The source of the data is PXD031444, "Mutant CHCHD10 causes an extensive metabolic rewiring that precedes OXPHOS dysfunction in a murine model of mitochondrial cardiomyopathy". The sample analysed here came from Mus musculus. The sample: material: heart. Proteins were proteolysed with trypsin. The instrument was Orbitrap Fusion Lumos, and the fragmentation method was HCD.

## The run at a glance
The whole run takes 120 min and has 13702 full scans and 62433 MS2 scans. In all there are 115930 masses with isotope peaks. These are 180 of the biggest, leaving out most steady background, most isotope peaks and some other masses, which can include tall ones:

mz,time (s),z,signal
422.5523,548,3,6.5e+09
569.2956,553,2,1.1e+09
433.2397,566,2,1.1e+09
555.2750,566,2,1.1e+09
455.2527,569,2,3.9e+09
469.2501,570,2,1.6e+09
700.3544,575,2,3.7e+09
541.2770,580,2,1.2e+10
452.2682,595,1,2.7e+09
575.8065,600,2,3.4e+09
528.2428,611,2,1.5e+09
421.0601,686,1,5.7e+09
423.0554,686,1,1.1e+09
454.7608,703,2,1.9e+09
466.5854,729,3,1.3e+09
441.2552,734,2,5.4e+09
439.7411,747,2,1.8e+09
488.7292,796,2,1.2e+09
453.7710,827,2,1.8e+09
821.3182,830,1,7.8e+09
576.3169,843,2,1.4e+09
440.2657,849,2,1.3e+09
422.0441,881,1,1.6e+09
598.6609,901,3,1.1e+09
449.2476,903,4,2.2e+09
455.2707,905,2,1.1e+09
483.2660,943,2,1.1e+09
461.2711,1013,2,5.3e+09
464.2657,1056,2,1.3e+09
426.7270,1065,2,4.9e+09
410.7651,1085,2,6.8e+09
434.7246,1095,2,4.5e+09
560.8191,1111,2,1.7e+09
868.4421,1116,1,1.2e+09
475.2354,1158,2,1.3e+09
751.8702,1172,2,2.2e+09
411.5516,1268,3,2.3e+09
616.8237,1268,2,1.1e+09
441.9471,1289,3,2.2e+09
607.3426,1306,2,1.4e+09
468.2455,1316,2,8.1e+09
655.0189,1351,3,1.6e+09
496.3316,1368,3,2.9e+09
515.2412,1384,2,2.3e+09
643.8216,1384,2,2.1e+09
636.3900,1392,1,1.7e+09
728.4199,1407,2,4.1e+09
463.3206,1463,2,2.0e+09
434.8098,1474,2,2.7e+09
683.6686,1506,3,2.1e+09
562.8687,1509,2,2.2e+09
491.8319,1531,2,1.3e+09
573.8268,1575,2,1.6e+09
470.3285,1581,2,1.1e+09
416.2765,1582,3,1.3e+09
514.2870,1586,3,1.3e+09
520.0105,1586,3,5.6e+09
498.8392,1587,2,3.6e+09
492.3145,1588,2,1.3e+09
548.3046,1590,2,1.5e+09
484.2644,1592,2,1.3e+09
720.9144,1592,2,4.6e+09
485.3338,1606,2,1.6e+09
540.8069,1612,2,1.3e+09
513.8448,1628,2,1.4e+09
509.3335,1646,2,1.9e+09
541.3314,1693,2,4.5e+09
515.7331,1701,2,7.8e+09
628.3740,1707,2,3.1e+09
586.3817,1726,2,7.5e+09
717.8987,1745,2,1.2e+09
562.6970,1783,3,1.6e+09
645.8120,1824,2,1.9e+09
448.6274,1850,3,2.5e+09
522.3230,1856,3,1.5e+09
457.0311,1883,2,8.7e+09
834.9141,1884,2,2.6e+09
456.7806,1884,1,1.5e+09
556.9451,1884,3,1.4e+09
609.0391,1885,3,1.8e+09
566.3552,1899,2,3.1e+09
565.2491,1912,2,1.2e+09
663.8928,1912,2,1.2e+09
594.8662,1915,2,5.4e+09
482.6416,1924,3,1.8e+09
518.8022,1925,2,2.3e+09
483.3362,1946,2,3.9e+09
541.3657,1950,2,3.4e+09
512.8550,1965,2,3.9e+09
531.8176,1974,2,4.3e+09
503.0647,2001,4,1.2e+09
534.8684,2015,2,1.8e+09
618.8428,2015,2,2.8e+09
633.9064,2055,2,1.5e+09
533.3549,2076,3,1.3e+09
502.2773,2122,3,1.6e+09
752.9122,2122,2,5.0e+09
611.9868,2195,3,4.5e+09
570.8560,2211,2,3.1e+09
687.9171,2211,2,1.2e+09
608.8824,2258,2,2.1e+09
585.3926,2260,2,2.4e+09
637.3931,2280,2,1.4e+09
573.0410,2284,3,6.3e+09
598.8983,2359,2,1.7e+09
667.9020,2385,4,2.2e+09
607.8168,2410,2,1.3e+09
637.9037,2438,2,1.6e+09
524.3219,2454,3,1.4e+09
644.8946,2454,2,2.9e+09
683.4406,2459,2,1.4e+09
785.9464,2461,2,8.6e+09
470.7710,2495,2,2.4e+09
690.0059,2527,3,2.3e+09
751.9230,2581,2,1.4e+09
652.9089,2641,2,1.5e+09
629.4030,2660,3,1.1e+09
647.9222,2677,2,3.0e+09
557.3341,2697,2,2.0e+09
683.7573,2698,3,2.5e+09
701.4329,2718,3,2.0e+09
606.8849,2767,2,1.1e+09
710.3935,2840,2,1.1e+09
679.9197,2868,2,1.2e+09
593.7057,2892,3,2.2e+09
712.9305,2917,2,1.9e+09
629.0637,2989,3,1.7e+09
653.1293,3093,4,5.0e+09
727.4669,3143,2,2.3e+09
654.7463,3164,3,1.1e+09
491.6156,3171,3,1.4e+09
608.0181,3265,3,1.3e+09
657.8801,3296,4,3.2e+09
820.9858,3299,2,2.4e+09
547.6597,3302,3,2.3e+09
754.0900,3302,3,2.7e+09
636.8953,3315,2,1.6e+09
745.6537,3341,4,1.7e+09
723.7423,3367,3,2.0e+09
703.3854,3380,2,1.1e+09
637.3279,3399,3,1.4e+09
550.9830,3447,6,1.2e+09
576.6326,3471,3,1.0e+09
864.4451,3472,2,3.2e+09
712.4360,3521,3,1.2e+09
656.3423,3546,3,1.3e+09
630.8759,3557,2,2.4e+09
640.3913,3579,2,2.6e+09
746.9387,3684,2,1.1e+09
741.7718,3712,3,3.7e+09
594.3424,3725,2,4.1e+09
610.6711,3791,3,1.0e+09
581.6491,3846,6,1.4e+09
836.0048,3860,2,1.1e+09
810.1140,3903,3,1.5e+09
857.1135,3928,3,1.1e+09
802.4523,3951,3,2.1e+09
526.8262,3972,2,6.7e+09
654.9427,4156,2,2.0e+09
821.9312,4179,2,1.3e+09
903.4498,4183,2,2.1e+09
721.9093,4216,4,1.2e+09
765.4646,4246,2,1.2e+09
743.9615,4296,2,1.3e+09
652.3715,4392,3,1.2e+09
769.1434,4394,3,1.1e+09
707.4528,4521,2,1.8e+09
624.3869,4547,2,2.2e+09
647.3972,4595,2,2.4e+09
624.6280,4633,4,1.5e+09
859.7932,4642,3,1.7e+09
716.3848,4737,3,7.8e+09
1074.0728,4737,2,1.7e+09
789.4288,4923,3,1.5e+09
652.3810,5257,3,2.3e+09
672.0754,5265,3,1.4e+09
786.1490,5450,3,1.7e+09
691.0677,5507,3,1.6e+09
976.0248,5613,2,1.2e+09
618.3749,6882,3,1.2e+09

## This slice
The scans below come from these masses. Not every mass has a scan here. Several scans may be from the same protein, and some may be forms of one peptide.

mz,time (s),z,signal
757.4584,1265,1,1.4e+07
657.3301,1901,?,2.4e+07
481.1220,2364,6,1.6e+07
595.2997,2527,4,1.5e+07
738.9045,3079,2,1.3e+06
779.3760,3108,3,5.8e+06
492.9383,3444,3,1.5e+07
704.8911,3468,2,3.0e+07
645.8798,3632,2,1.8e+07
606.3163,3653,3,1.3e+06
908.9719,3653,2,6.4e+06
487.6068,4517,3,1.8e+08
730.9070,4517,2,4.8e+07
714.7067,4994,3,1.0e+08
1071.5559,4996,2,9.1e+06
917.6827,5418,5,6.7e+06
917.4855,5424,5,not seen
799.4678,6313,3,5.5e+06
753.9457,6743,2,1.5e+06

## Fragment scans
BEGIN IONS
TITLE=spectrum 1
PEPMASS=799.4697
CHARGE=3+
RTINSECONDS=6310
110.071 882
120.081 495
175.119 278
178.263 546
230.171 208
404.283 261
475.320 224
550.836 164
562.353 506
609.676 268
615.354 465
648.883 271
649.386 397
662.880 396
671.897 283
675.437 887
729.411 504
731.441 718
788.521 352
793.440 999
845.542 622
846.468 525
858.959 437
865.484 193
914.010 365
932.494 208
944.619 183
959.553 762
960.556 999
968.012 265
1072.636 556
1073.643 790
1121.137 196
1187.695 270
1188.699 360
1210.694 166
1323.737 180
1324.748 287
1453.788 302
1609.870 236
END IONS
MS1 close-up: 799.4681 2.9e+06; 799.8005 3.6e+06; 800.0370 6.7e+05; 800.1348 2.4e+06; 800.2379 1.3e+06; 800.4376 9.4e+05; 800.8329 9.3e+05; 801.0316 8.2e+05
Leading candidate: (tmtpro)-VASLIGVEGGHLIDSSLGVLR (near certain)
Assigned peaks: y1 +R = 175.119; y7 = 731.441; y8 +D = 846.468; y9 +I = 959.553; y10 +L = 1072.636; y13 +GGH = 1323.737; b1 +(tmtpro)-V = 404.283; b2 +A = 475.320; b3 +S = 562.353; b4 +L = 675.437; b5 +I = 788.521; b6 +G = 845.542; b7 +V = 944.619; b10 +EGG = 1187.695; b11 +H = 1324.748; b11++ = 662.880; immonium H = 110.071; b10 isotope = 1188.699

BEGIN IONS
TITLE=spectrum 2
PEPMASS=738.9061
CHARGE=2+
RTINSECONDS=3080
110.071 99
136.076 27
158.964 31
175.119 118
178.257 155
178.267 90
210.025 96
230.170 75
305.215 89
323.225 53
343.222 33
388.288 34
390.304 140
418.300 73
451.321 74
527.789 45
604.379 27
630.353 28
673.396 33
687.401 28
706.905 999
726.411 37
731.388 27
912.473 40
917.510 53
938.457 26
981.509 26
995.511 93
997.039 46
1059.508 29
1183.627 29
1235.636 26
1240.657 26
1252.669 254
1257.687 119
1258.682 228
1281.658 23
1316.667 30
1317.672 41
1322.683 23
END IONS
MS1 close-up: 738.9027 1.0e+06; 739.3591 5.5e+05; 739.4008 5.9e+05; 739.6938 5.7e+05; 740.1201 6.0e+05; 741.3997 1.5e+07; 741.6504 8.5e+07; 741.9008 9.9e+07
Leading candidate: (tmtpro)-IM(ox)GEVMHALR (near certain)
Assigned peaks: y1 +R = 175.119; y6 = 726.411; y8 +GE = 912.473; y9 +M(ox) = 1059.508; b1 +(tmtpro)-I = 418.300; b6 = 981.509; y9-CH4SO = 995.511; b4-CH4SO = 687.401; b6-CH4SO = 917.510; a1 = 390.304; parent-CH4SO++ = 706.905; immonium H = 110.071; cleaved tag = 305.215

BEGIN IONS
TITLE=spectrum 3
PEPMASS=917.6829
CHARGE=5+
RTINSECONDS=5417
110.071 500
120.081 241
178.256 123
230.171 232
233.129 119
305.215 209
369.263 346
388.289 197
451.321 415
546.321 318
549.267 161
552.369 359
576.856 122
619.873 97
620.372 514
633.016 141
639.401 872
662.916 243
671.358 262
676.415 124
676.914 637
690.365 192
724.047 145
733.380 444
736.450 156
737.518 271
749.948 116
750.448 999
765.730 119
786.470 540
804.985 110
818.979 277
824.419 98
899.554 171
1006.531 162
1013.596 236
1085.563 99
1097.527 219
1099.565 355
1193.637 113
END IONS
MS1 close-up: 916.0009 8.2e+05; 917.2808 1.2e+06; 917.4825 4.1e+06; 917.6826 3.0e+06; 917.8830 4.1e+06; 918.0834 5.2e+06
Leading candidate: (tmtpro)-K(tmtpro)PFGNSLFHMEDGEPYC(cam)EK(tmtpro)DYINLFSTK(tmtpro) as its M+1 isotope (near certain)
Assigned peaks: y1 +K(tmtpro) = 451.321; y2 +T = 552.369; y3 +S = 639.401; y4 +F = 786.470; y5 +L = 899.554; y6 +N = 1013.596; y14++ = 1193.637; b1 +(tmtpro)-K(tmtpro) = 737.518; b1++ = 369.263; b5++ = 576.856; b6++ +S = 620.372; b7++ +L = 676.914; b8++ +F = 750.448; b9++ +H = 818.979; b9+++ = 546.321; b11+++ +ME = 633.016; b12++ +D = 1006.531; b12+++ = 671.358; b13+++ +G = 690.365; b14++ +E = 1099.565; b14+++ = 733.380; b15+++ +P = 765.730; PYC(cam)EK(tmtpro)D internal = 1097.527; immonium H = 110.071; immonium F = 120.081; cleaved tag = 305.215

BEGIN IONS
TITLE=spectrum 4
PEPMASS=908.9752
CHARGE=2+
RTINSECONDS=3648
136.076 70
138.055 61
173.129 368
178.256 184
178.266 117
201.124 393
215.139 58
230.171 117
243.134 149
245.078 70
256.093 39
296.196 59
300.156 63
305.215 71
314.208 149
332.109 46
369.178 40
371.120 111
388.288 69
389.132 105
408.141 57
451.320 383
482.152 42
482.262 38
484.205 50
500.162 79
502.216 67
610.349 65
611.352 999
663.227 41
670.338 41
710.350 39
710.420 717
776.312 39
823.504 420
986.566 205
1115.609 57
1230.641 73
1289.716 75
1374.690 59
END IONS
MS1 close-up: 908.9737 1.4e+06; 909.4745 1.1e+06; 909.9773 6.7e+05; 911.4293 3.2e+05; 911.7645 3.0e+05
Leading candidate: SILEGSDEYLVC(cam)K(tmtpro) (near certain)
Assigned peaks: y1 +K(tmtpro) = 451.320; y2 +C(cam) = 611.352; y3 +V = 710.420; y4 +L = 823.504; y5 +Y = 986.566; y6 +E = 1115.609; y7 +D = 1230.641; y9 +GS = 1374.690; b2 +SI = 201.124; b3 +L = 314.208; b3-H2O = 296.196; b5-H2O = 482.262; a2 = 173.129; LE-CO internal = 215.139; LE internal = 243.134; DE internal = 245.078; LEG internal = 300.156; SDE internal = 332.109; EGSD internal = 389.132; DEY internal = 408.141; immonium Y = 136.076; cleaved tag = 305.215

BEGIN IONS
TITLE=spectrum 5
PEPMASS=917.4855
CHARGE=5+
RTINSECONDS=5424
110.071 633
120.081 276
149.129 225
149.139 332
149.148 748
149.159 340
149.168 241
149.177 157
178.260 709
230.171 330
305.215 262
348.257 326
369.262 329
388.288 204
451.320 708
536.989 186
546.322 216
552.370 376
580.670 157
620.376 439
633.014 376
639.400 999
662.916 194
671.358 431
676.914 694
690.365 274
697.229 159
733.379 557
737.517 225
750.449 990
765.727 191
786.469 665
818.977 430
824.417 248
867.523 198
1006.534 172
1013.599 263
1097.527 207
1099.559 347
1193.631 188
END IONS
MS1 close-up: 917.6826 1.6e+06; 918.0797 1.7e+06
Leading candidate: (tmtpro)-K(tmtpro)PFGNSLFHMEDGEPYC(cam)EK(tmtpro)DYINLFSTK(tmtpro) (near certain)
Assigned peaks: y1 +K(tmtpro) = 451.320; y2 +T = 552.370; y3 +S = 639.400; y4 +F = 786.469; y6 +NL = 1013.599; y14++ = 1193.631; b1 +(tmtpro)-K(tmtpro) = 737.517; b1++ = 369.262; b6++ = 620.376; b7++ +L = 676.914; b8++ +F = 750.449; b9++ +H = 818.977; b9+++ = 546.322; b11+++ +ME = 633.014; b12++ +D = 1006.534; b12+++ = 671.358; b13+++ +G = 690.365; b14++ +E = 1099.559; b14+++ = 733.379; b15+++ +P = 765.727; PYC(cam)EK(tmtpro)D internal = 1097.527; immonium H = 110.071; immonium F = 120.081; cleaved tag = 305.215

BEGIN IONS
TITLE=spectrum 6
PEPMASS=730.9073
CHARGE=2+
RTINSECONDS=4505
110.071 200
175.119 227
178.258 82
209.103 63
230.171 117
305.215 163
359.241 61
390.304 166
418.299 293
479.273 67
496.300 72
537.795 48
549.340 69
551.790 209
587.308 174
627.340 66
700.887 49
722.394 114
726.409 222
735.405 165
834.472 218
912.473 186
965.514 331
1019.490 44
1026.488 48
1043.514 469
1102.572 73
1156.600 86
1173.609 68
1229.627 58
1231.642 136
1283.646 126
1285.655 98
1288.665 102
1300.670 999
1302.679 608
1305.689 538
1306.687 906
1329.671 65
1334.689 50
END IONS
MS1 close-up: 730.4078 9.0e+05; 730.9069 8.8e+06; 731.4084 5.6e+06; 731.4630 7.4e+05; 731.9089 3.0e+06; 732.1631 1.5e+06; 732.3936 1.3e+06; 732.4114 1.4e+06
Compared with scan 2, the neutral mass is about 16.00 Da lighter. Shared peaks include scan 2's b1, y1, y6 and y8. Moved by the same mass: scan 2's b6 to 965.514, y9 to 1043.514.
Leading candidate: (tmtpro)-IMGEVMHALR (near certain)
Assigned peaks: y1 +R = 175.119; y3 +AL = 359.241; y4 +H = 496.300; y5 +M = 627.340; y6 +V = 726.409; y8 +GE = 912.473; y9 +M = 1043.514; b1 +(tmtpro)-I = 418.299; b2 +M = 549.340; b4 +GE = 735.405; b5 +V = 834.472; b6 +M = 965.514; b7 +H = 1102.572; b7++ = 551.790; b8 +A = 1173.609; b8++ = 587.308; y4-NH3 = 479.273; y9-NH3 = 1026.488; a1 = 390.304; parent-NH3++ = 722.394; HA internal = 209.103; immonium H = 110.071; cleaved tag = 305.215

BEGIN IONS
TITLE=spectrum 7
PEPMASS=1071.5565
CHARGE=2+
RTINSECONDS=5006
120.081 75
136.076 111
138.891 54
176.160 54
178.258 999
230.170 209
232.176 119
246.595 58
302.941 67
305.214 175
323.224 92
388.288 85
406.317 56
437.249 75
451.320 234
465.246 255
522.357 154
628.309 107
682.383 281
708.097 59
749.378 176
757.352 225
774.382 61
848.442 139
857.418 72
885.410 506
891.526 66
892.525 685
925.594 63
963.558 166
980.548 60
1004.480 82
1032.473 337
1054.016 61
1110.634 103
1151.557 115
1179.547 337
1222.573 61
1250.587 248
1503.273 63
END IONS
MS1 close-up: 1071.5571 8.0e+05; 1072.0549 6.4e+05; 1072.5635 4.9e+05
Leading candidate: (tmtpro)-C(cam)YEQFFAPIC(cam)AK(tmtpro) (near certain)
Assigned peaks: y1 +K(tmtpro) = 451.320; y2 +A = 522.357; y3 +C(cam) = 682.383; y5 +PI = 892.525; y6 +A = 963.558; y7 +F = 1110.634; b1 +(tmtpro)-C(cam) = 465.246; b2 +Y = 628.309; b3 +E = 757.352; b4 +Q = 885.410; b5 +F = 1032.473; b6 +F = 1179.547; b7 +A = 1250.587; a1 = 437.249; a4 = 857.418; a5 = 1004.480; a6 = 1151.557; immonium F = 120.081; immonium Y = 136.076; cleaved tag = 305.214

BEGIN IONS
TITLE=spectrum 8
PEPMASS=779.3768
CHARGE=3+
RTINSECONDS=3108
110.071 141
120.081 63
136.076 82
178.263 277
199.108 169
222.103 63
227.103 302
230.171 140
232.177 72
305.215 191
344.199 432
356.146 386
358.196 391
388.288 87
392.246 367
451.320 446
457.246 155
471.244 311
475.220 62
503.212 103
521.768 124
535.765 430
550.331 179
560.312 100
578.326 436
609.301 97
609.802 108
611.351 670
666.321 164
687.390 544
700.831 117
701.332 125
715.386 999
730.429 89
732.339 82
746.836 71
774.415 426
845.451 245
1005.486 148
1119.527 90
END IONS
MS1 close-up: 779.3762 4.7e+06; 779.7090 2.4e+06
Leading candidate: (tmtpro)-SWHPEEFNC(cam)AYC(cam)K(tmtpro) (near certain)
Assigned peaks: y1 +K(tmtpro) = 451.320; y2 +C(cam) = 611.351; y3 +Y = 774.415; y4 +A = 845.451; y5 +C(cam) = 1005.486; y6 +N = 1119.527; b1 +(tmtpro)-S = 392.246; b2 +W = 578.326; b3 +H = 715.386; b3++ = 358.196; b5++ +PE = 471.244; b6++ +E = 535.765; b7++ +F = 609.301; b8++ +N = 666.321; b2-H2O = 560.312; a2 = 550.331; a3 = 687.390; PE-CO internal = 199.108; PE internal = 227.103; PEE internal = 356.146; PEEF internal = 503.212; immonium H = 110.071; immonium F = 120.081; immonium Y = 136.076; cleaved tag = 305.215; b7++ isotope = 609.802

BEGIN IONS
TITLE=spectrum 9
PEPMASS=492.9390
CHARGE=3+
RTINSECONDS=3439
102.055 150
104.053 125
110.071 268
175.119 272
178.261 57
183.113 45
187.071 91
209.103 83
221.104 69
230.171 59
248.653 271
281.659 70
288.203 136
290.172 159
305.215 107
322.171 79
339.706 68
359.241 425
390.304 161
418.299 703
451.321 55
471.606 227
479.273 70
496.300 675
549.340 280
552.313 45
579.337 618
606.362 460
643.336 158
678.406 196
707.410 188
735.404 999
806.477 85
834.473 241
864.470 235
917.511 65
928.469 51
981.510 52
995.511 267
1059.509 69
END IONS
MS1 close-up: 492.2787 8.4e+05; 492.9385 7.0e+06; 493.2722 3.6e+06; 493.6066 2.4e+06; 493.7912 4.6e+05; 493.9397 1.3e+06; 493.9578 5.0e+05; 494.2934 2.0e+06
The same neutral mass as scan 2, in a different charge state, but 6 min later. A modification may sit on another residue here, which would move the fragments between the two sites. The peaks in common include that scan's b1, b6, y1 and y9.
Leading candidate: (tmtpro)-IMGEVM(ox)HALR (near certain)
Assigned peaks: y1 +R = 175.119; y2 +L = 288.203; y3 +A = 359.241; y4 +H = 496.300; y4++ = 248.653; y5 +M(ox) = 643.336; y5++ = 322.171; y8 +GEV = 928.469; y9 +M = 1059.509; b1 +(tmtpro)-I = 418.299; b2 +M = 549.340; b3 +G = 606.362; b4 +E = 735.404; b5 +V = 834.473; b6 +M(ox) = 981.510; y4-NH3 = 479.273; y5-CH4SO = 579.337; y5-CH4SO++ = 290.172; y6-CH4SO = 678.406; y8-CH4SO = 864.470; y9-CH4SO = 995.511; b6-CH4SO = 917.511; a1 = 390.304; a4 = 707.410; a5 = 806.477; parent-CH4SO+++ = 471.606; GE internal = 187.071; HA internal = 209.103; immonium E = 102.055; immonium M = 104.053; immonium H = 110.071; cleaved tag = 305.215

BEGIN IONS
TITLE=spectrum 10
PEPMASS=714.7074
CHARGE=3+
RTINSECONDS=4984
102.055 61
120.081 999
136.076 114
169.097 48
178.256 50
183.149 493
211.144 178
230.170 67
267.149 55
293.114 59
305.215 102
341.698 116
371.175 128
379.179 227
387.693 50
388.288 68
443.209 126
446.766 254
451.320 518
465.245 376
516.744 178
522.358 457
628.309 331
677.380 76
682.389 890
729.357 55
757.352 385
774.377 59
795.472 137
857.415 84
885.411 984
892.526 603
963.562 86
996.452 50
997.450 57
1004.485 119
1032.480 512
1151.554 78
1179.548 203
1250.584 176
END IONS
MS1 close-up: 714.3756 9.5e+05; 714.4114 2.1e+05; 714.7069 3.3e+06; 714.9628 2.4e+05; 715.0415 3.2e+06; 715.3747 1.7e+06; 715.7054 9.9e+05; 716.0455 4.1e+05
The same neutral mass as scan 7, in a different charge state and at about the same time. The peaks in common include that scan's b5, b6, b7, y1, y2, y3, y5 and y6.
Leading candidate: (tmtpro)-C(cam)YEQFFAPIC(cam)AK(tmtpro) (near certain)
Assigned peaks: y1 +K(tmtpro) = 451.320; y2 +A = 522.358; y3 +C(cam) = 682.389; y3++ = 341.698; y4 +I = 795.472; y5 +P = 892.526; y5++ = 446.766; y6 +A = 963.562; b1 +(tmtpro)-C(cam) = 465.245; b2 +Y = 628.309; b3 +E = 757.352; b4 +Q = 885.411; b5 +F = 1032.480; b6 +F = 1179.548; b7 +A = 1250.584; a3 = 729.357; a4 = 857.415; a5 = 1004.485; a6 = 1151.554; AP internal = 169.097; PI-CO internal = 183.149; PI internal = 211.144; YE internal = 293.114; PIC(cam) internal = 371.175; immonium E = 102.055; immonium F = 120.081; immonium Y = 136.076; cleaved tag = 305.215

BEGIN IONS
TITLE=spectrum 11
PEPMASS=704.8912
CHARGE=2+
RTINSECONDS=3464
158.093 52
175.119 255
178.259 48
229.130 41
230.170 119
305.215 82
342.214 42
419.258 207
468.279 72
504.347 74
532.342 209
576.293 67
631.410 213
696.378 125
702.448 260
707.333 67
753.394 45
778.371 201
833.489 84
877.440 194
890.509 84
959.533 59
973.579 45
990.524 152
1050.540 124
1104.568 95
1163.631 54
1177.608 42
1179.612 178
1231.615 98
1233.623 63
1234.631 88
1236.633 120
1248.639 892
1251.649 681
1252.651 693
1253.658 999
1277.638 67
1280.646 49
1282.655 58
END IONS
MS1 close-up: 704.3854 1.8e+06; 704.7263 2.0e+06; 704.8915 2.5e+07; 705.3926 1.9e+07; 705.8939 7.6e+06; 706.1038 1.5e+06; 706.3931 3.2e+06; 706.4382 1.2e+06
Leading candidate: (tmtpro)-NLVAMGC(cam)LAR (near certain)
Assigned peaks: y1 +R = 175.119; y5 = 576.293; y6 +M = 707.333; y7 +A = 778.371; y8 +V = 877.440; y9 +L = 990.524; b1 +(tmtpro)-N = 419.258; b2 +L = 532.342; b3 +V = 631.410; b4 +A = 702.448; b5 +M = 833.489; b6 +G = 890.509; b7 +C(cam) = 1050.540; b8 +L = 1163.631; y1-NH3 = 158.093; y2-NH3 = 229.130; y3-NH3 = 342.214; a2 = 504.347; parent-NH3++ = 696.378; cleaved tag = 305.215

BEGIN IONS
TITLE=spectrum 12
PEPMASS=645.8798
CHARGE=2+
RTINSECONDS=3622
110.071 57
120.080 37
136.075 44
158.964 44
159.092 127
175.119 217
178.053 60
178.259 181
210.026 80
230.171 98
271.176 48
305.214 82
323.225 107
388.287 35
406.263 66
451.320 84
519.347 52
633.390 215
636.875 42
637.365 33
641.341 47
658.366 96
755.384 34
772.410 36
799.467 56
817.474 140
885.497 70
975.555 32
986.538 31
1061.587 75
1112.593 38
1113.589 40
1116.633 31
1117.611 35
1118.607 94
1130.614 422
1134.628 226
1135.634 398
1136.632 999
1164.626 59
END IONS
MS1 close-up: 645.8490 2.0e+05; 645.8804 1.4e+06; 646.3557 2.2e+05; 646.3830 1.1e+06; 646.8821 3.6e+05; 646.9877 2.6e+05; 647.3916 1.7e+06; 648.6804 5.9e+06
Leading candidate: (tmtpro)-TLNPSWLR (near certain)
Assigned peaks: y1 +R = 175.119; y5 = 658.366; y6 +N = 772.410; y7 +L = 885.497; b1 +(tmtpro)-T = 406.263; b2 +L = 519.347; b3 +N = 633.390; b5 +PS = 817.474; b7 +WL = 1116.633; y2-NH3 = 271.176; y5-NH3 = 641.341; y6-NH3 = 755.384; b5-H2O = 799.467; parent-H2O++ = 636.875; parent-NH3++ = 637.365; immonium W = 159.092; cleaved tag = 305.214

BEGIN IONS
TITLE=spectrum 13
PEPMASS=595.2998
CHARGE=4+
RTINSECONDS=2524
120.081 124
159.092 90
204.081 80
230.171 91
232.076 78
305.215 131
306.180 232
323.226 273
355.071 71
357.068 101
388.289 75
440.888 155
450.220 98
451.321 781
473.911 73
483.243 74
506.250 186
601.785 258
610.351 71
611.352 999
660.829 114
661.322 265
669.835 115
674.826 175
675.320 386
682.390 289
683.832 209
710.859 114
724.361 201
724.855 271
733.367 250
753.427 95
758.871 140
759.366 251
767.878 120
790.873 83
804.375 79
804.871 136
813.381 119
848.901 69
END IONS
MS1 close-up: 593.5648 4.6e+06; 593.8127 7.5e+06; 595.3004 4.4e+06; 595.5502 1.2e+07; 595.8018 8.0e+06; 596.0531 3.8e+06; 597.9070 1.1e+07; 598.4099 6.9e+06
Leading candidate: (tmtpro)-QTWHTTC(cam)FVC(cam)AAC(cam)K(tmtpro) (very likely)
Assigned peaks: y1 +K(tmtpro) = 451.321; y2 +C(cam) = 611.352; y2++ = 306.180; y3 +A = 682.390; y4 +A = 753.427; b8++ = 683.832; b9++ +V = 733.367; b10++ +C(cam) = 813.381; b11++ +A = 848.901; b7-NH3++ = 601.785; b8-H2O++ = 674.826; b8-NH3++ = 675.320; b9-H2O++ = 724.361; b9-NH3++ = 724.855; b10-H2O++ = 804.375; b10-NH3++ = 804.871; C(cam)A-CO internal = 204.081; C(cam)A internal = 232.076; immonium F = 120.081; immonium W = 159.092; cleaved tag = 305.215

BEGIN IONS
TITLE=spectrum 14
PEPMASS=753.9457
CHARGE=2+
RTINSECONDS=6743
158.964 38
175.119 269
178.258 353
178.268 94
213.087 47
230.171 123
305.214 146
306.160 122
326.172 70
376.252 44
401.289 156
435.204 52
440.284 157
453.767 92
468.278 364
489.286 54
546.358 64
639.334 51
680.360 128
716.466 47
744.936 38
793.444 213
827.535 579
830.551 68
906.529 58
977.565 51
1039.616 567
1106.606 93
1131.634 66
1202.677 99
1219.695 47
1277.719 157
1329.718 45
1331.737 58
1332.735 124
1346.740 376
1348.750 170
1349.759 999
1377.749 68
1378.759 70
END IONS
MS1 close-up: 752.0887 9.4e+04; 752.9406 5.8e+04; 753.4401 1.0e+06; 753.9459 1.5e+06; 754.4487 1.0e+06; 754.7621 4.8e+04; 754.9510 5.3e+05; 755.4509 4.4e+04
Leading candidate: (tmtpro)-YPDLIAELLR (near certain)
Assigned peaks: y1 +R = 175.119; y3 +LL = 401.289; y7 = 827.535; y9 +PD = 1039.616; b1 +(tmtpro)-Y = 468.278; b3 +PD = 680.360; b4 +L = 793.444; b5 +I = 906.529; b6 +A = 977.565; b7 +E = 1106.606; b8 +L = 1219.695; a1 = 440.284; parent-H2O++ = 744.936; PD internal = 213.087; PDL internal = 326.172; PDLIAE internal = 639.334; cleaved tag = 305.214

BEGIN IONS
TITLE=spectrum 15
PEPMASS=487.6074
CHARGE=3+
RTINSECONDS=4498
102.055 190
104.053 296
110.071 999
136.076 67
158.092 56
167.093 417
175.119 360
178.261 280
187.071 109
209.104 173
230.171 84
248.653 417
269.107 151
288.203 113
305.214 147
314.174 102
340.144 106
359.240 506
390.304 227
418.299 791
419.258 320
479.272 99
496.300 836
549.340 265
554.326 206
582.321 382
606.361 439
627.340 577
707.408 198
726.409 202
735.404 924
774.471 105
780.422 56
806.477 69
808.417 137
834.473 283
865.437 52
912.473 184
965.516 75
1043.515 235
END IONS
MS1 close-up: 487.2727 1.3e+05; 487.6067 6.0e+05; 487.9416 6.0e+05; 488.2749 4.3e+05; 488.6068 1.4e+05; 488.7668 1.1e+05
Same neutral mass as scan 6, in a different charge state and at about the same time. The peaks in common include that scan's b6, y1, y3, y4, y5, y6, y8 and y9.
Leading candidate: (tmtpro)-IMGEVMHALR (near certain)
Assigned peaks: y1 +R = 175.119; y2 +L = 288.203; y3 +A = 359.240; y4 +H = 496.300; y4++ = 248.653; y5 +M = 627.340; y5++ = 314.174; y6 +V = 726.409; y8 +GE = 912.473; y9 +M = 1043.515; b1 +(tmtpro)-I = 418.299; b2 +M = 549.340; b3 +G = 606.361; b4 +E = 735.404; b5 +V = 834.473; b6 +M = 965.516; y1-NH3 = 158.092; y4-NH3 = 479.272; a1 = 390.304; a4 = 707.408; a5 = 806.477; GE internal = 187.071; HA internal = 209.104; MH internal = 269.107; MHA internal = 340.144; immonium E = 102.055; immonium M = 104.053; immonium H = 110.071; cleaved tag = 305.214

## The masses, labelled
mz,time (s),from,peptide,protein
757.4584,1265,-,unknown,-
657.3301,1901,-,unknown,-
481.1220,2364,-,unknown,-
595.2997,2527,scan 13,(tmtpro)-QTWHTTC(cam)FVC(cam)AAC(cam)K(tmtpro),Ldb3
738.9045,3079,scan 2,(tmtpro)-IM(ox)GEVMHALR,Ldb3
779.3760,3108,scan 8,(tmtpro)-SWHPEEFNC(cam)AYC(cam)K(tmtpro),Ldb3
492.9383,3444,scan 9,(tmtpro)-IMGEVM(ox)HALR,Ldb3
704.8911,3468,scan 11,(tmtpro)-NLVAMGC(cam)LAR,Ighm
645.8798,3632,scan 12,(tmtpro)-TLNPSWLR,Abcb8
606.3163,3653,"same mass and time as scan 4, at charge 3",SILEGSDEYLVC(cam)K(tmtpro),Ighm
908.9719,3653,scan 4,SILEGSDEYLVC(cam)K(tmtpro),Ighm
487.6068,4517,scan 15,(tmtpro)-IMGEVMHALR,Ldb3
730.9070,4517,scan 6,(tmtpro)-IMGEVMHALR,Ldb3
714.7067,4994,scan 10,(tmtpro)-C(cam)YEQFFAPIC(cam)AK(tmtpro),Ldb3
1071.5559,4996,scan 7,(tmtpro)-C(cam)YEQFFAPIC(cam)AK(tmtpro),Ldb3
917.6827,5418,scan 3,(tmtpro)-K(tmtpro)PFGNSLFHMEDGEPYC(cam)EK(tmtpro)DYINLFSTK(tmtpro) as its M+1 isotope,Ldb3
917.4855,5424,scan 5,(tmtpro)-K(tmtpro)PFGNSLFHMEDGEPYC(cam)EK(tmtpro)DYINLFSTK(tmtpro),Ldb3
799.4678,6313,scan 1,(tmtpro)-VASLIGVEGGHLIDSSLGVLR,Dpep1
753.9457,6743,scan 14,(tmtpro)-YPDLIAELLR,Dpep1

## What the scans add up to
- Scans 1 and 14: 2 peptides of Dipeptidase 1 (Dpep1, P31428). These scans cover residues 134-154 and 321-330 of its 410 residues.
- Scans 2, 3, 5, 6, 7, 8, 9, 10, 13 and 15: 5 peptides of LIM domain-binding protein 3 (Ldb3, Q9JKS4). These scans cover residues 565-577, 597-608 and 613-664 of its 723 residues.
- Scans 4 and 11: 2 peptides of Immunoglobulin heavy constant mu (Ighm, P01872). These scans cover residues 21-30 and 77-89 of its 454 residues.